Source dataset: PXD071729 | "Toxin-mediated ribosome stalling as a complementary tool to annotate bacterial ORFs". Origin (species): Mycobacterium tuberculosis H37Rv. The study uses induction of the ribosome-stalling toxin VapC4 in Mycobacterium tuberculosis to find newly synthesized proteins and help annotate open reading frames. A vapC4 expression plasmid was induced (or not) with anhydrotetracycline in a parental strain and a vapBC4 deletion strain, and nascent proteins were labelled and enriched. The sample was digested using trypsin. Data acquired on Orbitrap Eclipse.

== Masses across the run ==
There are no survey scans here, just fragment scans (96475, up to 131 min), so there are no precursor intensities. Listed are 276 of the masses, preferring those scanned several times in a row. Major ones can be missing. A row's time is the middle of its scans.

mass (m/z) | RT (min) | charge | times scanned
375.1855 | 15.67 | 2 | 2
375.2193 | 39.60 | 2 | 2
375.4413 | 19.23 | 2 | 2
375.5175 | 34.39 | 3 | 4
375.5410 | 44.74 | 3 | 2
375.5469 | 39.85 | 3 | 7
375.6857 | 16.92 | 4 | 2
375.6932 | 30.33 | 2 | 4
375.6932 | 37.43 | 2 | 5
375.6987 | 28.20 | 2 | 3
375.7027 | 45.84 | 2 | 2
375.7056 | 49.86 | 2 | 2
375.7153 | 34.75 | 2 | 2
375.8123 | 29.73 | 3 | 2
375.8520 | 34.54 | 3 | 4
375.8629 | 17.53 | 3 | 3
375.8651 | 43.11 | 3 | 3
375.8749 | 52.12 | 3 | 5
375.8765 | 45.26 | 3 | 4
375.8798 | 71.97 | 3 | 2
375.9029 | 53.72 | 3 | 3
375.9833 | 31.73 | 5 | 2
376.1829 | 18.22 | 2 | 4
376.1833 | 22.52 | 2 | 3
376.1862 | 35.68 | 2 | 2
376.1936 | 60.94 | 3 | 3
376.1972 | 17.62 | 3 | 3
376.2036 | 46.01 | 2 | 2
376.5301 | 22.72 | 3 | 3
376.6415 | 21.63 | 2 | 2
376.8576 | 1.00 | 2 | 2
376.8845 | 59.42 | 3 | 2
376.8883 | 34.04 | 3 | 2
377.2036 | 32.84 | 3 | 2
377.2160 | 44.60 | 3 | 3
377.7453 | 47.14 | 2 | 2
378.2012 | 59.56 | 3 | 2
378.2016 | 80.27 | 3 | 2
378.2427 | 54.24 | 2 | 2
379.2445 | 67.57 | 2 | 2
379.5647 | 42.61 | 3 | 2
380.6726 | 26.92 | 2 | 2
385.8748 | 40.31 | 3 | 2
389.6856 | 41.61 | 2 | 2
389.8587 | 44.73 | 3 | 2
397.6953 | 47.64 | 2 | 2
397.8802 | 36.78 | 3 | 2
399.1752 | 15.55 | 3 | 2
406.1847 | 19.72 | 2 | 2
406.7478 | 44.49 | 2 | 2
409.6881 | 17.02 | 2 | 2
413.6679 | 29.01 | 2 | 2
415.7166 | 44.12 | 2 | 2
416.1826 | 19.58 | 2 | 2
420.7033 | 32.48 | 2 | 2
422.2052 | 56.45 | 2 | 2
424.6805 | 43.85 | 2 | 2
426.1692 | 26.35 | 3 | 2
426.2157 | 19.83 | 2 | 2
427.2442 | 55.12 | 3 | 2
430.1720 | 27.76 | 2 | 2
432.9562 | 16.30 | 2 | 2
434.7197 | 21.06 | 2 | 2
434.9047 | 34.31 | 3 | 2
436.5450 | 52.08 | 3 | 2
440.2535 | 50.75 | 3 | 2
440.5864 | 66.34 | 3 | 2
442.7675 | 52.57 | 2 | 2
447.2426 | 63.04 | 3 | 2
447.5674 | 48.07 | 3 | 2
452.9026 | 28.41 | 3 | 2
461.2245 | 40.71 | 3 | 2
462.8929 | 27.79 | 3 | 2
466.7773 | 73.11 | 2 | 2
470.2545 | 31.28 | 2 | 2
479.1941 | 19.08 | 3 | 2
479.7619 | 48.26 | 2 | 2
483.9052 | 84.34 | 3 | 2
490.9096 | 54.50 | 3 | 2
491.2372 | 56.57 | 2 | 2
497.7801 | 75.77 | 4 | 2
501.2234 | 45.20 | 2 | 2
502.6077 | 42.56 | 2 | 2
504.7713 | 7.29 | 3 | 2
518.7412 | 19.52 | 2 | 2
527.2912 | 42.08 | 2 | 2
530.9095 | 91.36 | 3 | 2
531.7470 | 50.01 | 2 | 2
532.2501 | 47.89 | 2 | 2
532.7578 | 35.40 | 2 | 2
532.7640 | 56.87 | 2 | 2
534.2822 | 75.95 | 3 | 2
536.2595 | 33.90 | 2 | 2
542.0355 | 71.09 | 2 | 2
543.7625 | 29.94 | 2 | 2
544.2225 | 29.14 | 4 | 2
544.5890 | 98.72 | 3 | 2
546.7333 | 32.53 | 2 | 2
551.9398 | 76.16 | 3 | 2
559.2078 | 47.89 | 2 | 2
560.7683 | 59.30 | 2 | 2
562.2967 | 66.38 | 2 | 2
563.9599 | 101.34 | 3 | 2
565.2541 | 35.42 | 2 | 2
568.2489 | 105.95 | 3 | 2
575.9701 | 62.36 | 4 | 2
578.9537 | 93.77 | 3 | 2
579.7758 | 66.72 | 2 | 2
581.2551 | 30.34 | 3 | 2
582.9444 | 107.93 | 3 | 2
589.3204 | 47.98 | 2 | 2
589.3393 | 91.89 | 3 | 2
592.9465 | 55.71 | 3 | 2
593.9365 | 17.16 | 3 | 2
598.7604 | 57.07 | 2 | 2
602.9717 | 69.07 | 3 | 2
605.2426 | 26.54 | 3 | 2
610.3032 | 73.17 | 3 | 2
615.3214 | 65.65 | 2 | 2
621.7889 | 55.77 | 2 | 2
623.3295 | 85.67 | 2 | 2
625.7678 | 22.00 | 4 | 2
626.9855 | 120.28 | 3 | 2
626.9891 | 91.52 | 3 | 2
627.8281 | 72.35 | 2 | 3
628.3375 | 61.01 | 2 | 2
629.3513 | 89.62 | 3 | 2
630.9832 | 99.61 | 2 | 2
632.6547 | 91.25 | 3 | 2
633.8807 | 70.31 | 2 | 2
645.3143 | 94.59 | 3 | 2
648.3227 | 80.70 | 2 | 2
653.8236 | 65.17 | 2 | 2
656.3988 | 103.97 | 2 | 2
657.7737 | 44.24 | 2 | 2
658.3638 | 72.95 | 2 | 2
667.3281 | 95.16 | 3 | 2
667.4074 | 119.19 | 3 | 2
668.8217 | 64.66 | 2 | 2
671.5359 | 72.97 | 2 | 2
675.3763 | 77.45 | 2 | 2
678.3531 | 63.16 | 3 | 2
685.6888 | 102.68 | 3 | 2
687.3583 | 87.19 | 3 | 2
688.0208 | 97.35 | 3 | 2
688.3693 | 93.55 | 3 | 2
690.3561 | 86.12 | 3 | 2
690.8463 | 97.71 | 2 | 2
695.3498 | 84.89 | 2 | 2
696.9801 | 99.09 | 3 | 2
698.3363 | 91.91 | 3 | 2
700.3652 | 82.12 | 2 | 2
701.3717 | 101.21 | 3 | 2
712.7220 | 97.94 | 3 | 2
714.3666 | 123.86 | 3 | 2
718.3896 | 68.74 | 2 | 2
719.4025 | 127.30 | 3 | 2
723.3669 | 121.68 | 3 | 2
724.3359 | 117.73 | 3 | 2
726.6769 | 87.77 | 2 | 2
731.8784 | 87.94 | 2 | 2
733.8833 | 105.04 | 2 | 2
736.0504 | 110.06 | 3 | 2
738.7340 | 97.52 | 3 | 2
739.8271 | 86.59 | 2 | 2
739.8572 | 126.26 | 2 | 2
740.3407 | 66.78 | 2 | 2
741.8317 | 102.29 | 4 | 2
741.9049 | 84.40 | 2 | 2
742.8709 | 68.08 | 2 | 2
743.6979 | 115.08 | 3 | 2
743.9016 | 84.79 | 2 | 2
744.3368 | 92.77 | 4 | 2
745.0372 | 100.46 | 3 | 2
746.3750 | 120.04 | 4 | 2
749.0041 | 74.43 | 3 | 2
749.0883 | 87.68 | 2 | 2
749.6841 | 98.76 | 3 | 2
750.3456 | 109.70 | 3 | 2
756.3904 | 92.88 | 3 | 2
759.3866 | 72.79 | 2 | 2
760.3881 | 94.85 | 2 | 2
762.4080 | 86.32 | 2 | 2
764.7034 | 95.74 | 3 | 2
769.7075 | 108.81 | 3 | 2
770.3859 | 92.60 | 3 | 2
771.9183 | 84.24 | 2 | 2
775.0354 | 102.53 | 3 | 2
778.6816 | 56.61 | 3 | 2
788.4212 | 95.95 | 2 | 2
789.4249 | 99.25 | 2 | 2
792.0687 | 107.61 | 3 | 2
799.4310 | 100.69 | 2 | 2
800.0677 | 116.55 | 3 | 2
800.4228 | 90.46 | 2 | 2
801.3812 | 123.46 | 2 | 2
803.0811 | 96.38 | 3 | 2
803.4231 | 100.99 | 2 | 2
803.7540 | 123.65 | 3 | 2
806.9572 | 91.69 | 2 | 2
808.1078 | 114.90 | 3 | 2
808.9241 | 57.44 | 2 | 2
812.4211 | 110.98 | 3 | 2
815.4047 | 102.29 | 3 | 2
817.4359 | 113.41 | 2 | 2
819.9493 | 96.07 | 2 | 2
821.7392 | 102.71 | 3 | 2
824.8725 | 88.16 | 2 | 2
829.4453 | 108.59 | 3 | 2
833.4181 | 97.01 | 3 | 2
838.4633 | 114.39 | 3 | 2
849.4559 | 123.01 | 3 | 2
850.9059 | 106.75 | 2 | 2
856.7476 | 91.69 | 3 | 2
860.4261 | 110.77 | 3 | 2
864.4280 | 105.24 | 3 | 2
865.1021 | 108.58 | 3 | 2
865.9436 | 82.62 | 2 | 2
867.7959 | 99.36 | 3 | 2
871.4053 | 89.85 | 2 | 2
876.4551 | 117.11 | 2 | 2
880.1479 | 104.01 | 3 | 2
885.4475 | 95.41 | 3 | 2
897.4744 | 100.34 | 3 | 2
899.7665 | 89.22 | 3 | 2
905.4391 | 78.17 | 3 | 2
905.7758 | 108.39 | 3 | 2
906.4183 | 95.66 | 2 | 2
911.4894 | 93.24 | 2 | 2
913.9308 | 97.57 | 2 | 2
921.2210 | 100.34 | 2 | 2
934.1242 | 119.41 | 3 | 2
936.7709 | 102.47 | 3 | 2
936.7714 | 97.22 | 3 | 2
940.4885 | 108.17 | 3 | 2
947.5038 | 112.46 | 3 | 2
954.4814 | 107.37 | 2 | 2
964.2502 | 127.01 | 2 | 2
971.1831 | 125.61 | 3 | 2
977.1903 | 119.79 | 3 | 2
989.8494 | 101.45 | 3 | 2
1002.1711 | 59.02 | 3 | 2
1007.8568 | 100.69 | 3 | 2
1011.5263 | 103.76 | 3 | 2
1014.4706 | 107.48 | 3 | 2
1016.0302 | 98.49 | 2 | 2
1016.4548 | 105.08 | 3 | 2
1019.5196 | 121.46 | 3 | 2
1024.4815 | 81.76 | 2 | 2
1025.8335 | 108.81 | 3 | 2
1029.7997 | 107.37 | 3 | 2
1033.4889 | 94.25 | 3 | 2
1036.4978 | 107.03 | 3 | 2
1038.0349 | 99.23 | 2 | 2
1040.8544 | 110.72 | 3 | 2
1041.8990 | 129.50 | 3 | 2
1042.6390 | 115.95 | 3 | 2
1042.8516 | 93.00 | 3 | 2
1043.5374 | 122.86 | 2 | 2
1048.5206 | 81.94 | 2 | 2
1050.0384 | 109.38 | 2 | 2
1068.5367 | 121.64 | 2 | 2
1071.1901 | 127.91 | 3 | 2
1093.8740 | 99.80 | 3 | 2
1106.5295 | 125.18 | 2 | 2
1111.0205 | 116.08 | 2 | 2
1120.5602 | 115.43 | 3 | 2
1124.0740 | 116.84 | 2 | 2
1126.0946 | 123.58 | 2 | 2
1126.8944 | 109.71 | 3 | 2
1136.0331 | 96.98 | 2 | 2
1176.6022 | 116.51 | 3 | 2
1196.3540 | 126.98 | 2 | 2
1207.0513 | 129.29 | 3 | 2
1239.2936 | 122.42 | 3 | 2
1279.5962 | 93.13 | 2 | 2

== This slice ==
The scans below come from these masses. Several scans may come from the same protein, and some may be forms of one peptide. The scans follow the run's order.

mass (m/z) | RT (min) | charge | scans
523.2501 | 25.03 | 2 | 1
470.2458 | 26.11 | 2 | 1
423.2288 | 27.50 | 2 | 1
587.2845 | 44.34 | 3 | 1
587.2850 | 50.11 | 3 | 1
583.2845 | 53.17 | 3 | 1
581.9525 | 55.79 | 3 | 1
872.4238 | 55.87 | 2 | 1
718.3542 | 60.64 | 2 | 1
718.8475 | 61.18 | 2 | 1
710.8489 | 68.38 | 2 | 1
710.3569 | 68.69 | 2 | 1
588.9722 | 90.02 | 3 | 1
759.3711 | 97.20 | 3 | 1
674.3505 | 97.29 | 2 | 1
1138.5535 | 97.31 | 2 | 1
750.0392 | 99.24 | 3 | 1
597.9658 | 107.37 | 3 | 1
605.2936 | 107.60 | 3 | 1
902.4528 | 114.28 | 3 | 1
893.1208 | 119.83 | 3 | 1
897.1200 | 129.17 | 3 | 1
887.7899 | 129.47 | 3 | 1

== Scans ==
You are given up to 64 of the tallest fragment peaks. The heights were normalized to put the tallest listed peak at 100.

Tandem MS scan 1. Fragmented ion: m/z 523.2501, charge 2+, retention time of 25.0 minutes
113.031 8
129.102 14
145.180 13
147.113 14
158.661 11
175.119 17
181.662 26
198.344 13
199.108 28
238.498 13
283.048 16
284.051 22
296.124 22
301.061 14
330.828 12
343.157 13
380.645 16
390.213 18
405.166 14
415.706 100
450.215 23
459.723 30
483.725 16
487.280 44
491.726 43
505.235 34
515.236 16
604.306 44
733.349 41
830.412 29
Annotation: 175.12 y1 +R | 390.21 y3 +TN | 505.24 y4 +D | 604.31 y5 +V | 733.35 y6 +E | 830.41 y7 +P | 415.71 y7++ | 450.22 y8-H2O++
Interpretation: AGSPEVDTNR, near certain, 99%
From: 3-oxoacyl-[acyl-carrier-protein] synthase 2 (kasB, P9WQD7)

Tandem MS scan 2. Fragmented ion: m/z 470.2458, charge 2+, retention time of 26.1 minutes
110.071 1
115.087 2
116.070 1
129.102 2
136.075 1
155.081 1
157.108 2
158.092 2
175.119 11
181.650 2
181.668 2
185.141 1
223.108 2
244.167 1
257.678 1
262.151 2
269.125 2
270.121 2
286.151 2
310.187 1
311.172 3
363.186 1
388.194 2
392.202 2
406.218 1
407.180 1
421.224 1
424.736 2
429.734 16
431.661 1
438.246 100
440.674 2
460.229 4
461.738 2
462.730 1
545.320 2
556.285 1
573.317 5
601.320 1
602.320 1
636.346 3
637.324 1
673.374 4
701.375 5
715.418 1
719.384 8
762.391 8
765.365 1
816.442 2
Annotation: 175.12 y1 +R | 636.35 y5 | 392.20 y6++ +M(+15.99) | 637.32 b5 | 765.37 b6 +Q | 157.11 y1-H2O | 158.09 y1-NH3 | 286.15 y2-NH3 | 719.38 y6-CH4SO | 460.23 b4-CH4SO | 573.32 b5-CH4SO | 701.38 b6-CH4SO | 438.25 precursor-CH4SO++ | 461.74 precursor-NH3++ | 136.08 Y immonium
Interpretation: RM(+15.99)GYLQR, very likely, 85%
From: 3-oxoacyl-[acyl-carrier-protein] synthase 2 (kasB, P9WQD7)

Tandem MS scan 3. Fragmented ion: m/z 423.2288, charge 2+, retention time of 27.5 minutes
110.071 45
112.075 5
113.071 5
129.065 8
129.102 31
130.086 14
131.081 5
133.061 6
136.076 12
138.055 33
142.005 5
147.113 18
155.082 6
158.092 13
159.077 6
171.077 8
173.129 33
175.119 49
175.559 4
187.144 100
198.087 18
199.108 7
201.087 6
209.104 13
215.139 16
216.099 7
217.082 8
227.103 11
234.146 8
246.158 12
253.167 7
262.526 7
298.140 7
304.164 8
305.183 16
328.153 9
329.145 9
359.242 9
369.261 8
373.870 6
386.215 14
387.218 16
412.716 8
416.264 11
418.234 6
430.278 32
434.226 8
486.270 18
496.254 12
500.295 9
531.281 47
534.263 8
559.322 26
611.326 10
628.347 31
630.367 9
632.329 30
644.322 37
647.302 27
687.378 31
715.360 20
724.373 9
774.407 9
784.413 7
Annotation: 175.12 y1 +R | 246.16 y2 +A | 359.24 y3 +I | 430.28 y4 +A | 559.32 y5 +E | 630.37 y6 +A | 687.38 y7 +G | 774.41 y8 +S | 159.08 b2 +AS | 216.10 b3 +G | 158.09 y1-NH3 | 198.09 b3-H2O | 131.08 a2 | 329.15 int(GAEA)
Interpretation: ASGAEAIAR, near certain, 99%
From: 3-oxoacyl-[acyl-carrier-protein] synthase 2 (kasB, P9WQD7)

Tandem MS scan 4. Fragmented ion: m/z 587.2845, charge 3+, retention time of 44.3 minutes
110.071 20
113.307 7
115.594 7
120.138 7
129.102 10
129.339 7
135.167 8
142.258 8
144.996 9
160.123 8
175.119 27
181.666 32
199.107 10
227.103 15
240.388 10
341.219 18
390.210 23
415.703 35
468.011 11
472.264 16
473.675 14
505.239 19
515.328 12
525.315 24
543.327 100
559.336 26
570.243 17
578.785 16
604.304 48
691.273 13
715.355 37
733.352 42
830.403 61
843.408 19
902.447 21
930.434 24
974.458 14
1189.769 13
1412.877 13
Relative to scan 1, the neutral mass is about 714.35 Da heavier. The peaks in common include scan 1's y1, y3, y4, y5, y6, y7 and y7++.
Annotation: 175.12 y1 +R | 390.21 y3 +TN | 505.24 y4 +D | 604.30 y5 +V | 733.35 y6 +E | 830.40 y7 +P | 415.70 y7++ | 974.46 y9 +GS | 472.26 b3 +RLW(+15.99) | 715.36 b5 +EN | 843.41 b7 +AG | 930.43 b8 +S | 902.45 a8 | 199.11 int(PE-CO) | 227.10 int(PE)
Interpretation: RLW(+15.99)ENAGSPEVDTNR, likely, 70%
From: 3-oxoacyl-[acyl-carrier-protein] synthase 2 (kasB, P9WQD7), if the peptide is right

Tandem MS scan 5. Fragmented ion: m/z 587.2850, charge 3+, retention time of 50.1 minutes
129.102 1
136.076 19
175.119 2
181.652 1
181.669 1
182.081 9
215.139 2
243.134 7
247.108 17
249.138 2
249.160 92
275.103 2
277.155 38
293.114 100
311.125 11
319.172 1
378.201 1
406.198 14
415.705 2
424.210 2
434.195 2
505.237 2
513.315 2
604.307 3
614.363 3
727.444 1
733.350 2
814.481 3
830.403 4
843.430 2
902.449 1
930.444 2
Annotation: 175.12 y1 +R | 505.24 y4 +DTN | 604.31 y5 +V | 733.35 y6 +E | 830.40 y7 +P | 415.71 y7++ | 930.44 b8 | 902.45 a8
Interpretation: RLW(+15.99)ENAGSPEVDTNR, long shot, 35%
From: 3-oxoacyl-[acyl-carrier-protein] synthase 2 (kasB, P9WQD7), if the peptide is right

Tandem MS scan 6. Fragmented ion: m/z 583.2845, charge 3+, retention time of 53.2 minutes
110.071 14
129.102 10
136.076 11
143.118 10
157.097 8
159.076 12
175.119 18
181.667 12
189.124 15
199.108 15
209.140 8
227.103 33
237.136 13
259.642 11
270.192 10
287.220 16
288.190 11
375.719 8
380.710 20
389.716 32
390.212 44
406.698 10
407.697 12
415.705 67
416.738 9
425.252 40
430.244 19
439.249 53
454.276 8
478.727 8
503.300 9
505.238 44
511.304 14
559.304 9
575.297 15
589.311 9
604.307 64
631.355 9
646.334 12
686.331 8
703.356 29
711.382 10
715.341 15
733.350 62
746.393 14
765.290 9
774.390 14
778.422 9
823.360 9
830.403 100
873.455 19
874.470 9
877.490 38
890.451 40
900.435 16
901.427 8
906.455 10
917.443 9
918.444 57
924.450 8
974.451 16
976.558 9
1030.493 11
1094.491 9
Relative to scan 1, the neutral mass is about 702.35 Da heavier. Recurring here: scan 1's y1, y3, y4, y5, y6, y7 and y7++.
Annotation: 175.12 y1 +R | 390.21 y3 +TN | 505.24 y4 +D | 604.31 y5 +V | 733.35 y6 +E | 830.40 y7 +P | 415.71 y7++ | 917.44 y8 +S | 974.45 y9 +G | 270.19 b2 +RL | 589.31 b4 +W(+3.99)E | 703.36 b5 +N | 774.39 b6 +A | 918.44 b8 +GS | 715.34 y6-H2O | 406.70 y7-H2O++ | 478.73 y9-H2O++ | 686.33 b5-NH3 | 407.70 b7-NH3++ | 900.44 b8-H2O | 901.43 b8-NH3 | 746.39 a6 | 890.45 a8 | 199.11 int(PE-CO) | 227.10 int(PE)
Interpretation: RLW(+3.99)ENAGSPEVDTNR, very likely, 85%
From: 3-oxoacyl-[acyl-carrier-protein] synthase 2 (kasB, P9WQD7)

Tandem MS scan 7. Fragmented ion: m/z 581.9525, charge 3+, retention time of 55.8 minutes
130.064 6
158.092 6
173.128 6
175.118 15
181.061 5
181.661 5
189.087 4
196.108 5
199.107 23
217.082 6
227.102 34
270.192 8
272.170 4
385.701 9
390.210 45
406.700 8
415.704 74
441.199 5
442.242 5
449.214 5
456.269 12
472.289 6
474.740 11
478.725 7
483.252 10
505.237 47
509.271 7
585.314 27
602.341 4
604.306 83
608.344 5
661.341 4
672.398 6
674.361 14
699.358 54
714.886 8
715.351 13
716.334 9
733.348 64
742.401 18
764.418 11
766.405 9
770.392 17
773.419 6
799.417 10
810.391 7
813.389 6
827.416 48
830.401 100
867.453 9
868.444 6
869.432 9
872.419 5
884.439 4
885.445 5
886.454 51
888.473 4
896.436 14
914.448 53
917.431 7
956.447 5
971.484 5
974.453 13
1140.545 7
Relative to scan 6, this peptide measures about 4.00 Da lighter. Shared peaks include scan 6's y3, y4, y5, y6, y7, y7++, y8 and y9. Moved by the same mass: scan 6's b4 to 585.31, b5 to 699.36, b6 to 770.39, b8 to 914.45.
Annotation: 175.12 y1 +R | 390.21 y3 +TN | 505.24 y4 +D | 604.31 y5 +V | 733.35 y6 +E | 830.40 y7 +P | 415.70 y7++ | 917.43 y8 +S | 974.45 y9 +G | 270.19 b2 +RL | 456.27 b3 +W | 585.31 b4 +E | 699.36 b5 +N | 770.39 b6 +A | 385.70 b6++ | 827.42 b7 +G | 914.45 b8 +S | 1140.55 b10 +PE | 158.09 y1-NH3 | 406.70 y7-H2O++ | 956.45 y9-H2O | 478.73 y9-H2O++ | 810.39 b7-NH3 | 896.44 b8-H2O | 449.21 b8-NH3++ | 742.40 a6 | 799.42 a7 | 886.45 a8 | 872.42 precursor++ | 189.09 int(DT-CO) | 199.11 int(PE-CO) | 217.08 int(DT) | 227.10 int(PE) | 441.20 int(PEVD)
Interpretation: RLWENAGSPEVDTNR, near certain, 99%
From: 3-oxoacyl-[acyl-carrier-protein] synthase 2 (kasB, P9WQD7)

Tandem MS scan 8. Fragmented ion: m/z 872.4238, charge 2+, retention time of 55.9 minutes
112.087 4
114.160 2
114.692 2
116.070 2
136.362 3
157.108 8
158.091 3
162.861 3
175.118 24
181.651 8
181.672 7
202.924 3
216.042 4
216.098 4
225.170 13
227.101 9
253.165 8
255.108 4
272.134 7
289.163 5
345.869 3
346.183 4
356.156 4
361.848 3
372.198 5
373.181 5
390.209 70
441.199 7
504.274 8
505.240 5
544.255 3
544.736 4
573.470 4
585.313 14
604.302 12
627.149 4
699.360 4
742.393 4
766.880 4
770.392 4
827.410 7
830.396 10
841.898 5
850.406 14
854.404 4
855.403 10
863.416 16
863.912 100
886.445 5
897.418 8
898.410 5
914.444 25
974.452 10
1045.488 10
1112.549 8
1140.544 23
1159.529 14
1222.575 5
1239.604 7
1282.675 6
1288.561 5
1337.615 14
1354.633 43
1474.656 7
The same neutral mass as scan 7, at another charge and at about the same time. Recurring here: that scan's b8, b10, y1, y3, y4, y5, y7 and y9.
Annotation: 175.12 y1 +R | 289.16 y2 +N | 390.21 y3 +T | 505.24 y4 +D | 604.30 y5 +V | 830.40 y7 +PE | 974.45 y9 +GS | 1045.49 y10 +A | 1159.53 y11 +N | 1288.56 y12 +E | 1474.66 y13 +W | 585.31 b4 | 699.36 b5 +N | 770.39 b6 +A | 827.41 b7 +G | 914.44 b8 +S | 1140.54 b10 +PE | 1239.60 b11 +V | 1354.63 b12 +D | 157.11 y1-H2O | 158.09 y1-NH3 | 272.13 y2-NH3 | 372.20 y3-H2O | 373.18 y3-NH3 | 253.17 b2-NH3 | 897.42 b8-NH3 | 1222.58 b11-NH3 | 1337.62 b12-NH3 | 742.39 a6 | 886.45 a8 | 1112.55 a10 | 863.42 precursor-H2O++ | 863.91 precursor-NH3++ | 216.10 int(TN) | 227.10 int(PE) | 441.20 int(PEVD) | 112.09 R-NH3 immonium
Interpretation: RLWENAGSPEVDTNR, near certain, 99%
From: 3-oxoacyl-[acyl-carrier-protein] synthase 2 (kasB, P9WQD7)

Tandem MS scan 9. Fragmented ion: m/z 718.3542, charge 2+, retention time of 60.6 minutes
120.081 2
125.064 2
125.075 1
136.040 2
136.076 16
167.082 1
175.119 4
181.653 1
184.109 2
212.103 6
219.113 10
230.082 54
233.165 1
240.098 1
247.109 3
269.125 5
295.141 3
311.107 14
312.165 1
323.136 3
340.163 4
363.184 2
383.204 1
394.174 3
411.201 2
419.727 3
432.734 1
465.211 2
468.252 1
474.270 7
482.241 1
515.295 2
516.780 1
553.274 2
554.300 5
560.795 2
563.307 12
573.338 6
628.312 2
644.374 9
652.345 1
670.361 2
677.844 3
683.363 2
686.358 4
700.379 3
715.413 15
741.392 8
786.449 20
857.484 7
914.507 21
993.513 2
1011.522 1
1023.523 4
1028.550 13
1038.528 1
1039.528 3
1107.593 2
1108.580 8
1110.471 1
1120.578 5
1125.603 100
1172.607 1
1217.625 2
Annotation: 175.12 y1 +R | 474.27 y4 +GLE | 573.34 y5 +V | 644.37 y6 +A | 715.41 y7 +A | 786.45 y8 +A | 857.48 y9 +A | 914.51 y10 +G | 1028.55 y11 +N | 1125.60 y12 +P | 563.31 y12++ | 311.11 b2 +YM(+15.99) | 1011.52 y11-NH3 | 1107.59 y12-H2O | 1108.58 y12-NH3 | 554.30 y12-H2O++ | 628.31 y13-NH3++ | 247.11 b2-CH4SO | 686.36 precursor-CH4SO++ | 184.11 int(PN-CO) | 212.10 int(PN) | 269.13 int(PNG) | 340.16 int(PNGA) | 411.20 int(PNGAA) | 482.24 int(PNGAAA) | 136.08 Y immonium
Interpretation: YM(+15.99)PNGAAAAVGLER, near certain, 99%
From: 3-oxoacyl-[acyl-carrier-protein] synthase 2 (kasB, P9WQD7)
Apparently also in the isolation window: IDIRGDAPPPPPGQPEPGVSR/3 at m/z 718.05, with 515.30 y5 | 741.39 b7 | 1023.52 y10 | 1120.58 y11 | 1217.63 y12

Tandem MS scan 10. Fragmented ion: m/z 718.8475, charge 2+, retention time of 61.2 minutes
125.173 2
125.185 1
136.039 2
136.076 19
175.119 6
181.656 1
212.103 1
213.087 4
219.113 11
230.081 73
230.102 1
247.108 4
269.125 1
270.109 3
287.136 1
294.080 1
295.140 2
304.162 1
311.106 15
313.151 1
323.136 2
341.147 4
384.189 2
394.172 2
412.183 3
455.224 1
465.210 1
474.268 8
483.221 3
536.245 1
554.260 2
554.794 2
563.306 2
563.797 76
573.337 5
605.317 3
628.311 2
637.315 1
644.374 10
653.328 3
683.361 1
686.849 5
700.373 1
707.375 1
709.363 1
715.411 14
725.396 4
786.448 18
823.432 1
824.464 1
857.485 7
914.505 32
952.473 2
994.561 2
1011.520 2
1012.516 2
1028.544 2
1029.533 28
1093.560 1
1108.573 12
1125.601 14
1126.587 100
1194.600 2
Compared with scan 9, this peptide measures about 0.99 Da heavier. Recurring here: that scan's y1, y4, y5, y6, y7, y8, y9 and y10. Shifted by that mass, divided by the ion's charge: scan 9's y11 to 1029.53, y12 to 1126.59, y12++ to 563.80.
Annotation: 175.12 y1 +R | 304.16 y2 +E | 474.27 y4 +GL | 573.34 y5 +V | 644.37 y6 +A | 715.41 y7 +A | 786.45 y8 +A | 857.49 y9 +A | 914.51 y10 +G | 1029.53 y11 +N(+0.98) | 1126.59 y12 +P | 563.80 y12++ | 637.32 y13++ +M(+15.99) | 311.11 b2 +YM(+15.99) | 287.14 y2-NH3 | 1011.52 y11-H2O | 1012.52 y11-NH3 | 1108.57 y12-H2O | 554.79 y12-H2O++ | 605.32 y13-CH4SO++ | 628.31 y13-H2O++ | 247.11 b2-CH4SO | 686.85 precursor-CH4SO++ | 213.09 int(PN(+0.98)) | 270.11 int(PN(+0.98)G) | 341.15 int(PN(+0.98)GA) | 412.18 int(PN(+0.98)GAA) | 483.22 int(PN(+0.98)GAAA) | 136.08 Y immonium
Interpretation: YM(+15.99)PN(+0.98)GAAAAVGLER, near certain, 99%
From: 3-oxoacyl-[acyl-carrier-protein] synthase 2 (kasB, P9WQD7)

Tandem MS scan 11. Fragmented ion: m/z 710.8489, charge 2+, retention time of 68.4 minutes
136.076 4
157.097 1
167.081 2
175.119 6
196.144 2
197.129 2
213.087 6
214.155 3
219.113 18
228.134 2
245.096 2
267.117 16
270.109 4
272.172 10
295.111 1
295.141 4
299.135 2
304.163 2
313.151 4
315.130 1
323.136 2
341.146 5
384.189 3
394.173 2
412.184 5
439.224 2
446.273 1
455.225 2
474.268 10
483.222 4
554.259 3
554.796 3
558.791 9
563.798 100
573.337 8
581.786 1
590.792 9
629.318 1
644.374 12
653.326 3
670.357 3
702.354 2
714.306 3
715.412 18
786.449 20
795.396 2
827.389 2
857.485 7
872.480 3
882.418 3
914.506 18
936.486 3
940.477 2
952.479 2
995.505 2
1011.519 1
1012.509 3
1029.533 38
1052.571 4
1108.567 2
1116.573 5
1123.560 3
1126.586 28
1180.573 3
Relative to scan 10, this peptide measures about 16.00 Da lighter. The peaks in common include that scan's y6, y7, y8, y9, y10, y11, y12 and y12++. Moved by the same mass, divided by the ion's charge: scan 10's b2 to 295.11, y13++ to 629.32.
Annotation: 175.12 y1 +R | 304.16 y2 +E | 474.27 y4 +GL | 573.34 y5 +V | 644.37 y6 +A | 715.41 y7 +A | 786.45 y8 +A | 857.49 y9 +A | 914.51 y10 +G | 1029.53 y11 +N(+0.98) | 1126.59 y12 +P | 563.80 y12++ | 629.32 y13++ +M | 295.11 b2 +YM | 1011.52 y11-H2O | 1012.51 y11-NH3 | 1108.57 y12-H2O | 554.80 y12-H2O++ | 267.12 a2 | 157.10 int(VG) | 213.09 int(PN(+0.98)) | 228.13 int(AVG) | 270.11 int(PN(+0.98)G) | 315.13 int(N(+0.98)GAA) | 341.15 int(PN(+0.98)GA) | 412.18 int(PN(+0.98)GAA) | 483.22 int(PN(+0.98)GAAA) | 136.08 Y immonium
Interpretation: YMPN(+0.98)GAAAAVGLER, near certain, 99%
From: 3-oxoacyl-[acyl-carrier-protein] synthase 2 (kasB, P9WQD7)

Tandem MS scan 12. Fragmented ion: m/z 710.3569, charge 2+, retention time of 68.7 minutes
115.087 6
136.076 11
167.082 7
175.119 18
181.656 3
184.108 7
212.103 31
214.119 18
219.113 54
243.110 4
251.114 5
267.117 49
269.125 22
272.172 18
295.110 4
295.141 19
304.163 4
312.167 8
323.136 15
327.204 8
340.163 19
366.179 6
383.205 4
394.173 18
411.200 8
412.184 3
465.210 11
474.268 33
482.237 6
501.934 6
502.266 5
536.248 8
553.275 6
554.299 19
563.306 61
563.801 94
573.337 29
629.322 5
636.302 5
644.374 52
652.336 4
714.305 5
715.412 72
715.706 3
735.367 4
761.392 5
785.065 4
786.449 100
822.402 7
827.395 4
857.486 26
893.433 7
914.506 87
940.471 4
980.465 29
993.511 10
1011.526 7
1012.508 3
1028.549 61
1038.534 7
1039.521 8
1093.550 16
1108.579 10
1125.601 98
Relative to scan 11, this peptide measures about 0.98 Da lighter. Recurring here: that scan's y2, y4, y5, y6, y7, y8, y9 and y10. Shifted by that mass, divided by the ion's charge: that scan's y11 to 1028.55, y12 to 1125.60, y12++ to 563.31.
Annotation: 175.12 y1 +R | 304.16 y2 +E | 474.27 y4 +GL | 573.34 y5 +V | 644.37 y6 +A | 715.41 y7 +A | 786.45 y8 +A | 857.49 y9 +A | 914.51 y10 +G | 1028.55 y11 +N | 1125.60 y12 +P | 563.31 y12++ | 295.11 b2 +YM | 1011.53 y11-NH3 | 1108.58 y12-NH3 | 554.30 y12-H2O++ | 267.12 a2 | 184.11 int(PN-CO) | 212.10 int(PN) | 243.11 int(NGA) | 269.13 int(PNG) | 340.16 int(PNGA) | 411.20 int(PNGAA) | 482.24 int(PNGAAA) | 136.08 Y immonium
Interpretation: YMPNGAAAAVGLER, near certain, 99%
From: 3-oxoacyl-[acyl-carrier-protein] synthase 2 (kasB, P9WQD7)
Apparently also in the isolation window: VNILSASVTTSGDR/2 at m/z 710.38, with 214.12 b2 | 327.20 b3 | 735.37 y7 | 822.40 y8 | 893.43 y9 | 980.47 y10 | 1093.55 y11

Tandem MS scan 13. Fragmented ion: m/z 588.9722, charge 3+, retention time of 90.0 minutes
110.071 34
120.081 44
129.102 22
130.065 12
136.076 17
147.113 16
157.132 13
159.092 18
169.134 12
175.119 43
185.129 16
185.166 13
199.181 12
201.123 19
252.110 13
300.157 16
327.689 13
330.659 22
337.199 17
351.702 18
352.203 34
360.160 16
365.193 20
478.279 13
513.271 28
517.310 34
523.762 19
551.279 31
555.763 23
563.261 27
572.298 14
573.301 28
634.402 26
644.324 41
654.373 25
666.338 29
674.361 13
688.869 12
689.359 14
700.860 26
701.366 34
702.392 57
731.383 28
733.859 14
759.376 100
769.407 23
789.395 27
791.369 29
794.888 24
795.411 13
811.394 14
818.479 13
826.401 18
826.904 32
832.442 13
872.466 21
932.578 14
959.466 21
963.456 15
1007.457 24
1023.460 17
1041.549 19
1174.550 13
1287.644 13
Annotation: 175.12 y1 +R | 517.31 y4 +QLT | 654.37 y5 +H | 327.69 y5++ | 769.41 y6 +D | 1174.55 y9 +EEF | 1287.64 y10 +L | 644.32 y10++ | 700.86 y11++ +L | 826.40 y14++ +GGH | 551.28 y14+++ | 365.19 b4 | 478.28 b5 +L | 789.40 y13-NH3++ | 702.39 b7-H2O | 351.70 b7-H2O++ | 337.20 a4 | 252.11 int(GGH) | 110.07 H immonium | 120.08 F immonium | 701.37 y11++ isotope | 826.90 y14++ isotope
Interpretation: IGGHLLEEFDHQLTR, near certain, 99%
From: 3-oxoacyl-[acyl-carrier-protein] synthase 2 (kasB, P9WQD7)

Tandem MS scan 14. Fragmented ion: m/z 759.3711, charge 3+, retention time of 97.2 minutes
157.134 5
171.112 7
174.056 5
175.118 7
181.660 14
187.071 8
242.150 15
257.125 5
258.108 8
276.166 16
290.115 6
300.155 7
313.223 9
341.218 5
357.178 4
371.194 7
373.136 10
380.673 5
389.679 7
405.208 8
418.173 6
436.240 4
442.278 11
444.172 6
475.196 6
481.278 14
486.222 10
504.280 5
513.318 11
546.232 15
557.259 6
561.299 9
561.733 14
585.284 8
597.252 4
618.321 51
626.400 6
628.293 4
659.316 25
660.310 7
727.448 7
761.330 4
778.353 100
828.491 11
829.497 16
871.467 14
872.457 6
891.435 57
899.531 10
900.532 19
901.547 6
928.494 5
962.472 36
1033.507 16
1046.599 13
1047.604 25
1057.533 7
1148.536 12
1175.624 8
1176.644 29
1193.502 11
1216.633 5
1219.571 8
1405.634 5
Annotation: 175.12 y1 +R | 276.17 y2 +T | 405.21 y3 +E | 504.28 y4 +V | 561.30 y5 +G | 618.32 y6 +G | 778.35 y7 +C(+57.02) | 389.68 y7++ | 891.44 y8 +I | 962.47 y9 +A | 1033.51 y10 +A | 1148.54 y11 +D | 1219.57 y12 +A | 1405.63 y14 +GE | 290.12 b2 +AW(+31.99) | 418.17 b3 +Q | 546.23 b4 +Q | 659.32 b5 +I | 871.47 b7 +VL | 928.49 b8 +G | 1057.53 b9 +E | 761.33 y7-NH3 | 380.67 y7-H2O++ | 171.11 int(LG) | 187.07 int(GE) | 242.15 int(QI) | 257.13 int(QQ) | 258.11 int(GEA) | 300.16 int(LGE) | 341.22 int(QIV) | 371.19 int(LGEA) | 373.14 int(GEAD) | 475.20 int(W(+31.99)QQ)
Interpretation: AW(+31.99)QQIVLGEADAAIC(+57.02)GGVETR, very likely, 90%
From: 3-oxoacyl-[acyl-carrier-protein] synthase 2 (kasB, P9WQD7)

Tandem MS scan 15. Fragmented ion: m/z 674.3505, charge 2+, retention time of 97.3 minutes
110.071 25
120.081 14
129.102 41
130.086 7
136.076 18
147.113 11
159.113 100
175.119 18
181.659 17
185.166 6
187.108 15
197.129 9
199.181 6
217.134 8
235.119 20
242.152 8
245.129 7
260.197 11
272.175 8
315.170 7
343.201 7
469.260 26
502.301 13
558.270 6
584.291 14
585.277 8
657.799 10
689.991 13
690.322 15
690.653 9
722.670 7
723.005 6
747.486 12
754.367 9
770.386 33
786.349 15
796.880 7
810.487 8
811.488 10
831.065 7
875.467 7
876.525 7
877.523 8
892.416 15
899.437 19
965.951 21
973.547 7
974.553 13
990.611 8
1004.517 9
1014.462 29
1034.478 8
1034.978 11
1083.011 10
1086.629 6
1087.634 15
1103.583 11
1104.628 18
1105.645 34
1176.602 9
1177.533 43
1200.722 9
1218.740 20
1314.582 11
Annotation: 175.12 y1 +R | 875.47 y7 | 1004.52 y8 +E | 1103.58 y9 +V | 245.13 b2 +PF | 217.13 a2 | 120.08 F immonium
Interpretation: PFVEEFDLPVR, likely, 65%
From: 3-oxoacyl-[acyl-carrier-protein] synthase 2 (kasB, P9WQD7), if the peptide is right

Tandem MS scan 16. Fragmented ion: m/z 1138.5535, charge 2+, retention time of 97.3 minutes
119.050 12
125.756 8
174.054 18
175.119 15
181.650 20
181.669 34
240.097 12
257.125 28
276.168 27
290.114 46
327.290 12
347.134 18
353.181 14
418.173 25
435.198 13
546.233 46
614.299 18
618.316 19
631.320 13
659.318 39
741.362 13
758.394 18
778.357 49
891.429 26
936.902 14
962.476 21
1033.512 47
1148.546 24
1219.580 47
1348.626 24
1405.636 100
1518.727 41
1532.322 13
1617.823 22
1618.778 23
The same neutral mass as scan 14, at another charge and at about the same time. Shared peaks include scan 14's y6, y7, y8, y9, y10, y11, y12 and y14.
Annotation: 175.12 y1 +R | 276.17 y2 +T | 618.32 y6 | 778.36 y7 +C(+57.02) | 891.43 y8 +I | 962.48 y9 +A | 1033.51 y10 +A | 1148.55 y11 +D | 1219.58 y12 +A | 1348.63 y13 +E | 1405.64 y14 +G | 1518.73 y15 +L | 290.11 b2 +AW(+31.99) | 418.17 b3 +Q | 546.23 b4 +Q | 659.32 b5 +I | 758.39 b6 +V | 741.36 b6-NH3 | 631.32 a5 | 257.13 int(QQ) | 347.13 int(W(+31.99)Q)
Interpretation: AW(+31.99)QQIVLGEADAAIC(+57.02)GGVETR, very likely, 90%
From: 3-oxoacyl-[acyl-carrier-protein] synthase 2 (kasB, P9WQD7)

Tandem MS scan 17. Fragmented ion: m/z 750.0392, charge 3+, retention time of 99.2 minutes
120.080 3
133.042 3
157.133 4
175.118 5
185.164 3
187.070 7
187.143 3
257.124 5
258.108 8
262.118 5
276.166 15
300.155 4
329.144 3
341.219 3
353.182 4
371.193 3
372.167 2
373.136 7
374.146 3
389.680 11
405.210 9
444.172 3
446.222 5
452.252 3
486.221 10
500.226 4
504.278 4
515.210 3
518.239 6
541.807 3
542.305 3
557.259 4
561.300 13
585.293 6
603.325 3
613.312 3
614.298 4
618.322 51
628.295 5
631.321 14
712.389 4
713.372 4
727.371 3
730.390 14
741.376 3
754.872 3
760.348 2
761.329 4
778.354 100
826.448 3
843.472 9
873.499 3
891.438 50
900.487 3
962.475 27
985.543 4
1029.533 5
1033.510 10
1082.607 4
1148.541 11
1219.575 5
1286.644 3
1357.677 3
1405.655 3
Against scan 14, this peptide measures about 28.00 Da lighter. Recurring here: scan 14's y6, y7, y7++, y8, y9, y10, y11 and y12. Shifted by that mass: that scan's b2 to 262.12, b4 to 518.24, b5 to 631.32, b7 to 843.47, b8 to 900.49.
Annotation: 175.12 y1 +R | 276.17 y2 +T | 405.21 y3 +E | 504.28 y4 +V | 561.30 y5 +G | 618.32 y6 +G | 778.35 y7 +C(+57.02) | 389.68 y7++ | 891.44 y8 +I | 446.22 y8++ | 962.48 y9 +A | 1033.51 y10 +A | 1148.54 y11 +D | 1219.58 y12 +A | 262.12 b2 +AW(+3.99) | 518.24 b4 +QQ | 631.32 b5 +I | 730.39 b6 +V | 843.47 b7 +L | 900.49 b8 +G | 1029.53 b9 +E | 1286.64 b12 +ADA | 1357.68 b13 +A | 760.35 y7-H2O | 761.33 y7-NH3 | 372.17 b3-H2O | 500.23 b4-H2O | 613.31 b5-H2O | 614.30 b5-NH3 | 826.45 b7-NH3 | 603.33 a5 | 187.07 int(GE) | 257.12 int(QQ) | 258.11 int(GEA) | 300.16 int(LGE) | 329.14 int(ADAA) | 341.22 int(QIV) | 371.19 int(LGEA) | 373.14 int(GEAD) | 133.04 C(cam) immonium
Interpretation: AW(+3.99)QQIVLGEADAAIC(+57.02)GGVETR, very likely, 90%
From: 3-oxoacyl-[acyl-carrier-protein] synthase 2 (kasB, P9WQD7)

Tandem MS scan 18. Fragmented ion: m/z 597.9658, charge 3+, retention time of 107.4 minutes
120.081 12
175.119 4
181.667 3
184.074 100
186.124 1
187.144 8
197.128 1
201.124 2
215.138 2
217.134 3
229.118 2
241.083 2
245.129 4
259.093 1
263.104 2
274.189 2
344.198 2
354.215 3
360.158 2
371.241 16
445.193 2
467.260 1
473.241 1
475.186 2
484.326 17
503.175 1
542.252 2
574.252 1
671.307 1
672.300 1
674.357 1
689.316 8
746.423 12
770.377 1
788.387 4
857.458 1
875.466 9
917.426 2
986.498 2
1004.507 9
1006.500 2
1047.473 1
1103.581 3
Annotation: 175.12 y1 +R | 274.19 y2 +V | 371.24 y3 +P | 186.12 y3++ | 484.33 y4 +L | 746.42 y6 +FD | 875.47 y7 +E | 1004.51 y8 +E | 1103.58 y9 +V | 674.36 y11++ +PF | 215.14 b2 +TL | 445.19 b4 +DD | 542.25 b5 +P | 689.32 b6 +F | 788.39 b7 +V | 917.43 b8 +E | 354.22 y3-NH3 | 857.46 y7-H2O | 986.50 y8-H2O | 197.13 b2-H2O | 671.31 b6-H2O | 770.38 b7-H2O | 187.14 a2 | 201.12 int(LD-CO) | 217.13 int(PF-CO) | 229.12 int(LD) | 241.08 int(EE-H2O) | 245.13 int(PF) | 259.09 int(EE) | 263.10 int(FD) | 344.20 int(PFV) | 360.16 int(DPF) | 473.24 int(PFVE) | 475.19 int(DDPF) | 120.08 F immonium
Interpretation: TLDDPFVEEFDLPVR, near certain, 99%
From: 3-oxoacyl-[acyl-carrier-protein] synthase 2 (kasB, P9WQD7)

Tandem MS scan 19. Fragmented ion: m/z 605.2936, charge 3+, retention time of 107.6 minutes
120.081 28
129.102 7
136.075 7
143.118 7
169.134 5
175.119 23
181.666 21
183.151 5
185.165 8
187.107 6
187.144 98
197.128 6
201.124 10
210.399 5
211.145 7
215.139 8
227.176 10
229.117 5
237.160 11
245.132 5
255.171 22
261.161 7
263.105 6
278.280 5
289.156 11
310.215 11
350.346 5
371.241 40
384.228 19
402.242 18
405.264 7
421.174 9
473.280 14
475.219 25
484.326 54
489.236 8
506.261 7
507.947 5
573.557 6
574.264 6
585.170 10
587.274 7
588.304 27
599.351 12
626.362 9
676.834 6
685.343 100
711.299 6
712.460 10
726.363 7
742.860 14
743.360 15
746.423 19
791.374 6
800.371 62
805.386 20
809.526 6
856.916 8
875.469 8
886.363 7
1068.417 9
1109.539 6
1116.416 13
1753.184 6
Relative to scan 18, the neutral mass is about 21.98 Da heavier. The peaks in common include that scan's b2, y1, y3, y4, y6 and y7. Shifted by that mass, divided by the ion's charge: that scan's y11++ to 685.34.
Annotation: 175.12 y1 +R | 371.24 y3 +PV | 484.33 y4 +L | 599.35 y5 +D | 746.42 y6 +F | 875.47 y7 +E | 685.34 y11++ | 742.86 y12++ +D | 800.37 y13++ +D | 856.92 y14++ +L | 215.14 b2 +TL | 676.83 y11-NH3++ | 791.37 y13-H2O++ | 197.13 b2-H2O | 187.14 a2 | 183.15 int(LP-CO) | 201.12 int(LD-CO) | 211.15 int(LP) | 229.12 int(LD) | 263.11 int(FD) | 310.22 int(LPV) | 120.08 F immonium | 743.36 y12++ isotope
Interpretation: TLDDPFVEEFDLPVR + a sodium ion in place of a proton (+21.982 Da) (site open), very likely, 90%
From: 3-oxoacyl-[acyl-carrier-protein] synthase 2 (kasB, P9WQD7)

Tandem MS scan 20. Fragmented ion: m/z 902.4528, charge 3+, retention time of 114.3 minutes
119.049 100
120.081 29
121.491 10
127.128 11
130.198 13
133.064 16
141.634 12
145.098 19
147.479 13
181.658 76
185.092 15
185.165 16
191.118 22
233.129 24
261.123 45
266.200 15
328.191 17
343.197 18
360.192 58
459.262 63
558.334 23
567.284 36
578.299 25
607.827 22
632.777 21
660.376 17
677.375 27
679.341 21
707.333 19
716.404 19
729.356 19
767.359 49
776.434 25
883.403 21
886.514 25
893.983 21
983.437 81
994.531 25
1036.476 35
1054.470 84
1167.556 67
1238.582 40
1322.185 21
Annotation: 567.28 y4 | 767.36 y6 +AE | 983.44 y8 +TD | 1054.47 y9 +A | 1167.56 y10 +L | 1238.58 y11 +A | 578.30 b5 | 677.38 b6 +V | 776.43 b7 +V | 1036.48 y9-H2O | 191.12 a2 | 343.20 int(TGIA) | 360.19 int(PYV) | 459.26 int(PYVV) | 558.33 int(PYVVV) | 120.08 F immonium
Interpretation: AFPYVVVTGIAM(+15.99)TTALATDAETTW(+31.99)K, toss-up, 40%
From: 3-oxoacyl-[acyl-carrier-protein] synthase 2 (kasB, P9WQD7), if the peptide is right

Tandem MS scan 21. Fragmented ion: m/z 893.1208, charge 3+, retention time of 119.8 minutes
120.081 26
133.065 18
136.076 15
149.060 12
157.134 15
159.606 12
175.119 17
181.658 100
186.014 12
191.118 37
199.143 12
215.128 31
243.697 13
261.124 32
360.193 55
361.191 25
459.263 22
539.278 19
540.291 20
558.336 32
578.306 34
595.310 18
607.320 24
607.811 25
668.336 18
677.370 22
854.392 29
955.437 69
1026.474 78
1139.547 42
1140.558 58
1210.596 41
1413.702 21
Annotation: 539.28 y4 | 668.34 y5 +E | 854.39 y7 +DA | 955.44 y8 +T | 1026.47 y9 +A | 1139.55 y10 +L | 1210.60 y11 +A | 578.31 b5 | 677.37 b6 +V | 191.12 a2 | 199.14 int(VV) | 261.12 int(PY) | 360.19 int(PYV) | 459.26 int(PYVV) | 120.08 F immonium | 136.08 Y immonium | 1140.56 y10 isotope
Interpretation: AFPYVVVTGIAM(+15.99)TTALATDAETTW(+3.99)K, toss-up, 40%
From: 3-oxoacyl-[acyl-carrier-protein] synthase 2 (kasB, P9WQD7), if the peptide is right

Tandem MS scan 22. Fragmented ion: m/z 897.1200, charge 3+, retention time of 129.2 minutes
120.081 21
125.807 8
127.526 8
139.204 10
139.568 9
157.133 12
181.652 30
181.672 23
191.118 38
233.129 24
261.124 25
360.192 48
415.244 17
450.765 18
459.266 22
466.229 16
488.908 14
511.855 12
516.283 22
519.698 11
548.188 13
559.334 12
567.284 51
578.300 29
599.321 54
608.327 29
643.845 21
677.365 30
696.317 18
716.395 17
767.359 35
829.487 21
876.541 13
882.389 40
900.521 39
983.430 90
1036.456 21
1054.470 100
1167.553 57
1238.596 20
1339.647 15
Annotation: 466.23 y3 +TW(+31.99)K | 567.28 y4 +T | 696.32 y5 +E | 767.36 y6 +A | 882.39 y7 +D | 983.43 y8 +T | 1054.47 y9 +A | 1167.55 y10 +L | 1238.60 y11 +A | 1339.65 y12 +T | 578.30 b5 | 677.37 b6 +V | 1036.46 y9-H2O | 191.12 a2 | 233.13 int(PY-CO) | 261.12 int(PY) | 360.19 int(PYV) | 120.08 F immonium
Interpretation: AFPYVVVTGIAMTTALATDAETTW(+31.99)K, very likely, 85%
From: 3-oxoacyl-[acyl-carrier-protein] synthase 2 (kasB, P9WQD7)

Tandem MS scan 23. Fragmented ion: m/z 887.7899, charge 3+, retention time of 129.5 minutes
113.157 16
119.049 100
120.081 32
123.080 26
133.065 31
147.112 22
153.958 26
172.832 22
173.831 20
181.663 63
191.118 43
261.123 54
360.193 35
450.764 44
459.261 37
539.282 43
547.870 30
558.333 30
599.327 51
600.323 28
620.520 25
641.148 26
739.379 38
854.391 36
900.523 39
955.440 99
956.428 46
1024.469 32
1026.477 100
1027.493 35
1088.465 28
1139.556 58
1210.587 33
Annotation: 147.11 y1 +K | 539.28 y4 +TTW(+3.99) | 854.39 y7 +DAE | 955.44 y8 +T | 1026.48 y9 +A | 1139.56 y10 +L | 1210.59 y11 +A | 191.12 a2 | 360.19 int(PYV) | 459.26 int(PYVV) | 120.08 F immonium
Interpretation: AFPYVVVTGIAMTTALATDAETTW(+3.99)K, toss-up, 40%
From: 3-oxoacyl-[acyl-carrier-protein] synthase 2 (kasB, P9WQD7), if the peptide is right

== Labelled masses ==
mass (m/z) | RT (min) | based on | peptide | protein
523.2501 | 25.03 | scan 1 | AGSPEVDTNR | kasB
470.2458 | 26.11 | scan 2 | RM(+15.99)GYLQR | kasB
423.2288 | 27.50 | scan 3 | ASGAEAIAR | kasB
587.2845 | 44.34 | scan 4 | RLW(+15.99)ENAGSPEVDTNR (uncertain) | kasB, if the peptide is right
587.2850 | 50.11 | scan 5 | RLW(+15.99)ENAGSPEVDTNR (only a guess) | kasB, if the peptide is right
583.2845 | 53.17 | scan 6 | RLW(+3.99)ENAGSPEVDTNR | kasB
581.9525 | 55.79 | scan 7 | RLWENAGSPEVDTNR | kasB
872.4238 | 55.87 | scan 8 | RLWENAGSPEVDTNR | kasB
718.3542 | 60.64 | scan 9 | YM(+15.99)PNGAAAAVGLER | kasB
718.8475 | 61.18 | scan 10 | YM(+15.99)PN(+0.98)GAAAAVGLER | kasB
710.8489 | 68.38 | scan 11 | YMPN(+0.98)GAAAAVGLER | kasB
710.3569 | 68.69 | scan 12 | YMPNGAAAAVGLER | kasB
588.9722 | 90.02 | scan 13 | IGGHLLEEFDHQLTR | kasB
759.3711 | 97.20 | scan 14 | AW(+31.99)QQIVLGEADAAIC(+57.02)GGVETR | kasB
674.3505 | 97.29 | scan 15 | PFVEEFDLPVR (uncertain) | kasB, if the peptide is right
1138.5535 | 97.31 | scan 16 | AW(+31.99)QQIVLGEADAAIC(+57.02)GGVETR | kasB
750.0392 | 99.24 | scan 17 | AW(+3.99)QQIVLGEADAAIC(+57.02)GGVETR | kasB
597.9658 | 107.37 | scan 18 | TLDDPFVEEFDLPVR | kasB
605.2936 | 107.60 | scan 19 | TLDDPFVEEFDLPVR with a sodium ion in place of a proton (+21.982 Da) (unlocalised) | kasB
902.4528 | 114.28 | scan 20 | AFPYVVVTGIAM(+15.99)TTALATDAETTW(+31.99)K (only a guess) | kasB, if the peptide is right
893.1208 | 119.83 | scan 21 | AFPYVVVTGIAM(+15.99)TTALATDAETTW(+3.99)K (only a guess) | kasB, if the peptide is right
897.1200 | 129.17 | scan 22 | AFPYVVVTGIAMTTALATDAETTW(+31.99)K | kasB
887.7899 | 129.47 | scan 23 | AFPYVVVTGIAMTTALATDAETTW(+3.99)K (only a guess) | kasB, if the peptide is right

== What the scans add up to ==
- Scans 1, 2, 3, 6, 7, 8, 9, 10, 11, 12, 13, 14, 16, 17, 18, 19 and 22: 9 peptides of 3-oxoacyl-[acyl-carrier-protein] synthase 2 (kasB, P9WQD7). These scans cover residues 9-33, 44-73, 78-84, 92-106, 144-157 and 171-200 of its 417 residues. Scans 4, 5, 15, 20, 21 and 23 may belong here too.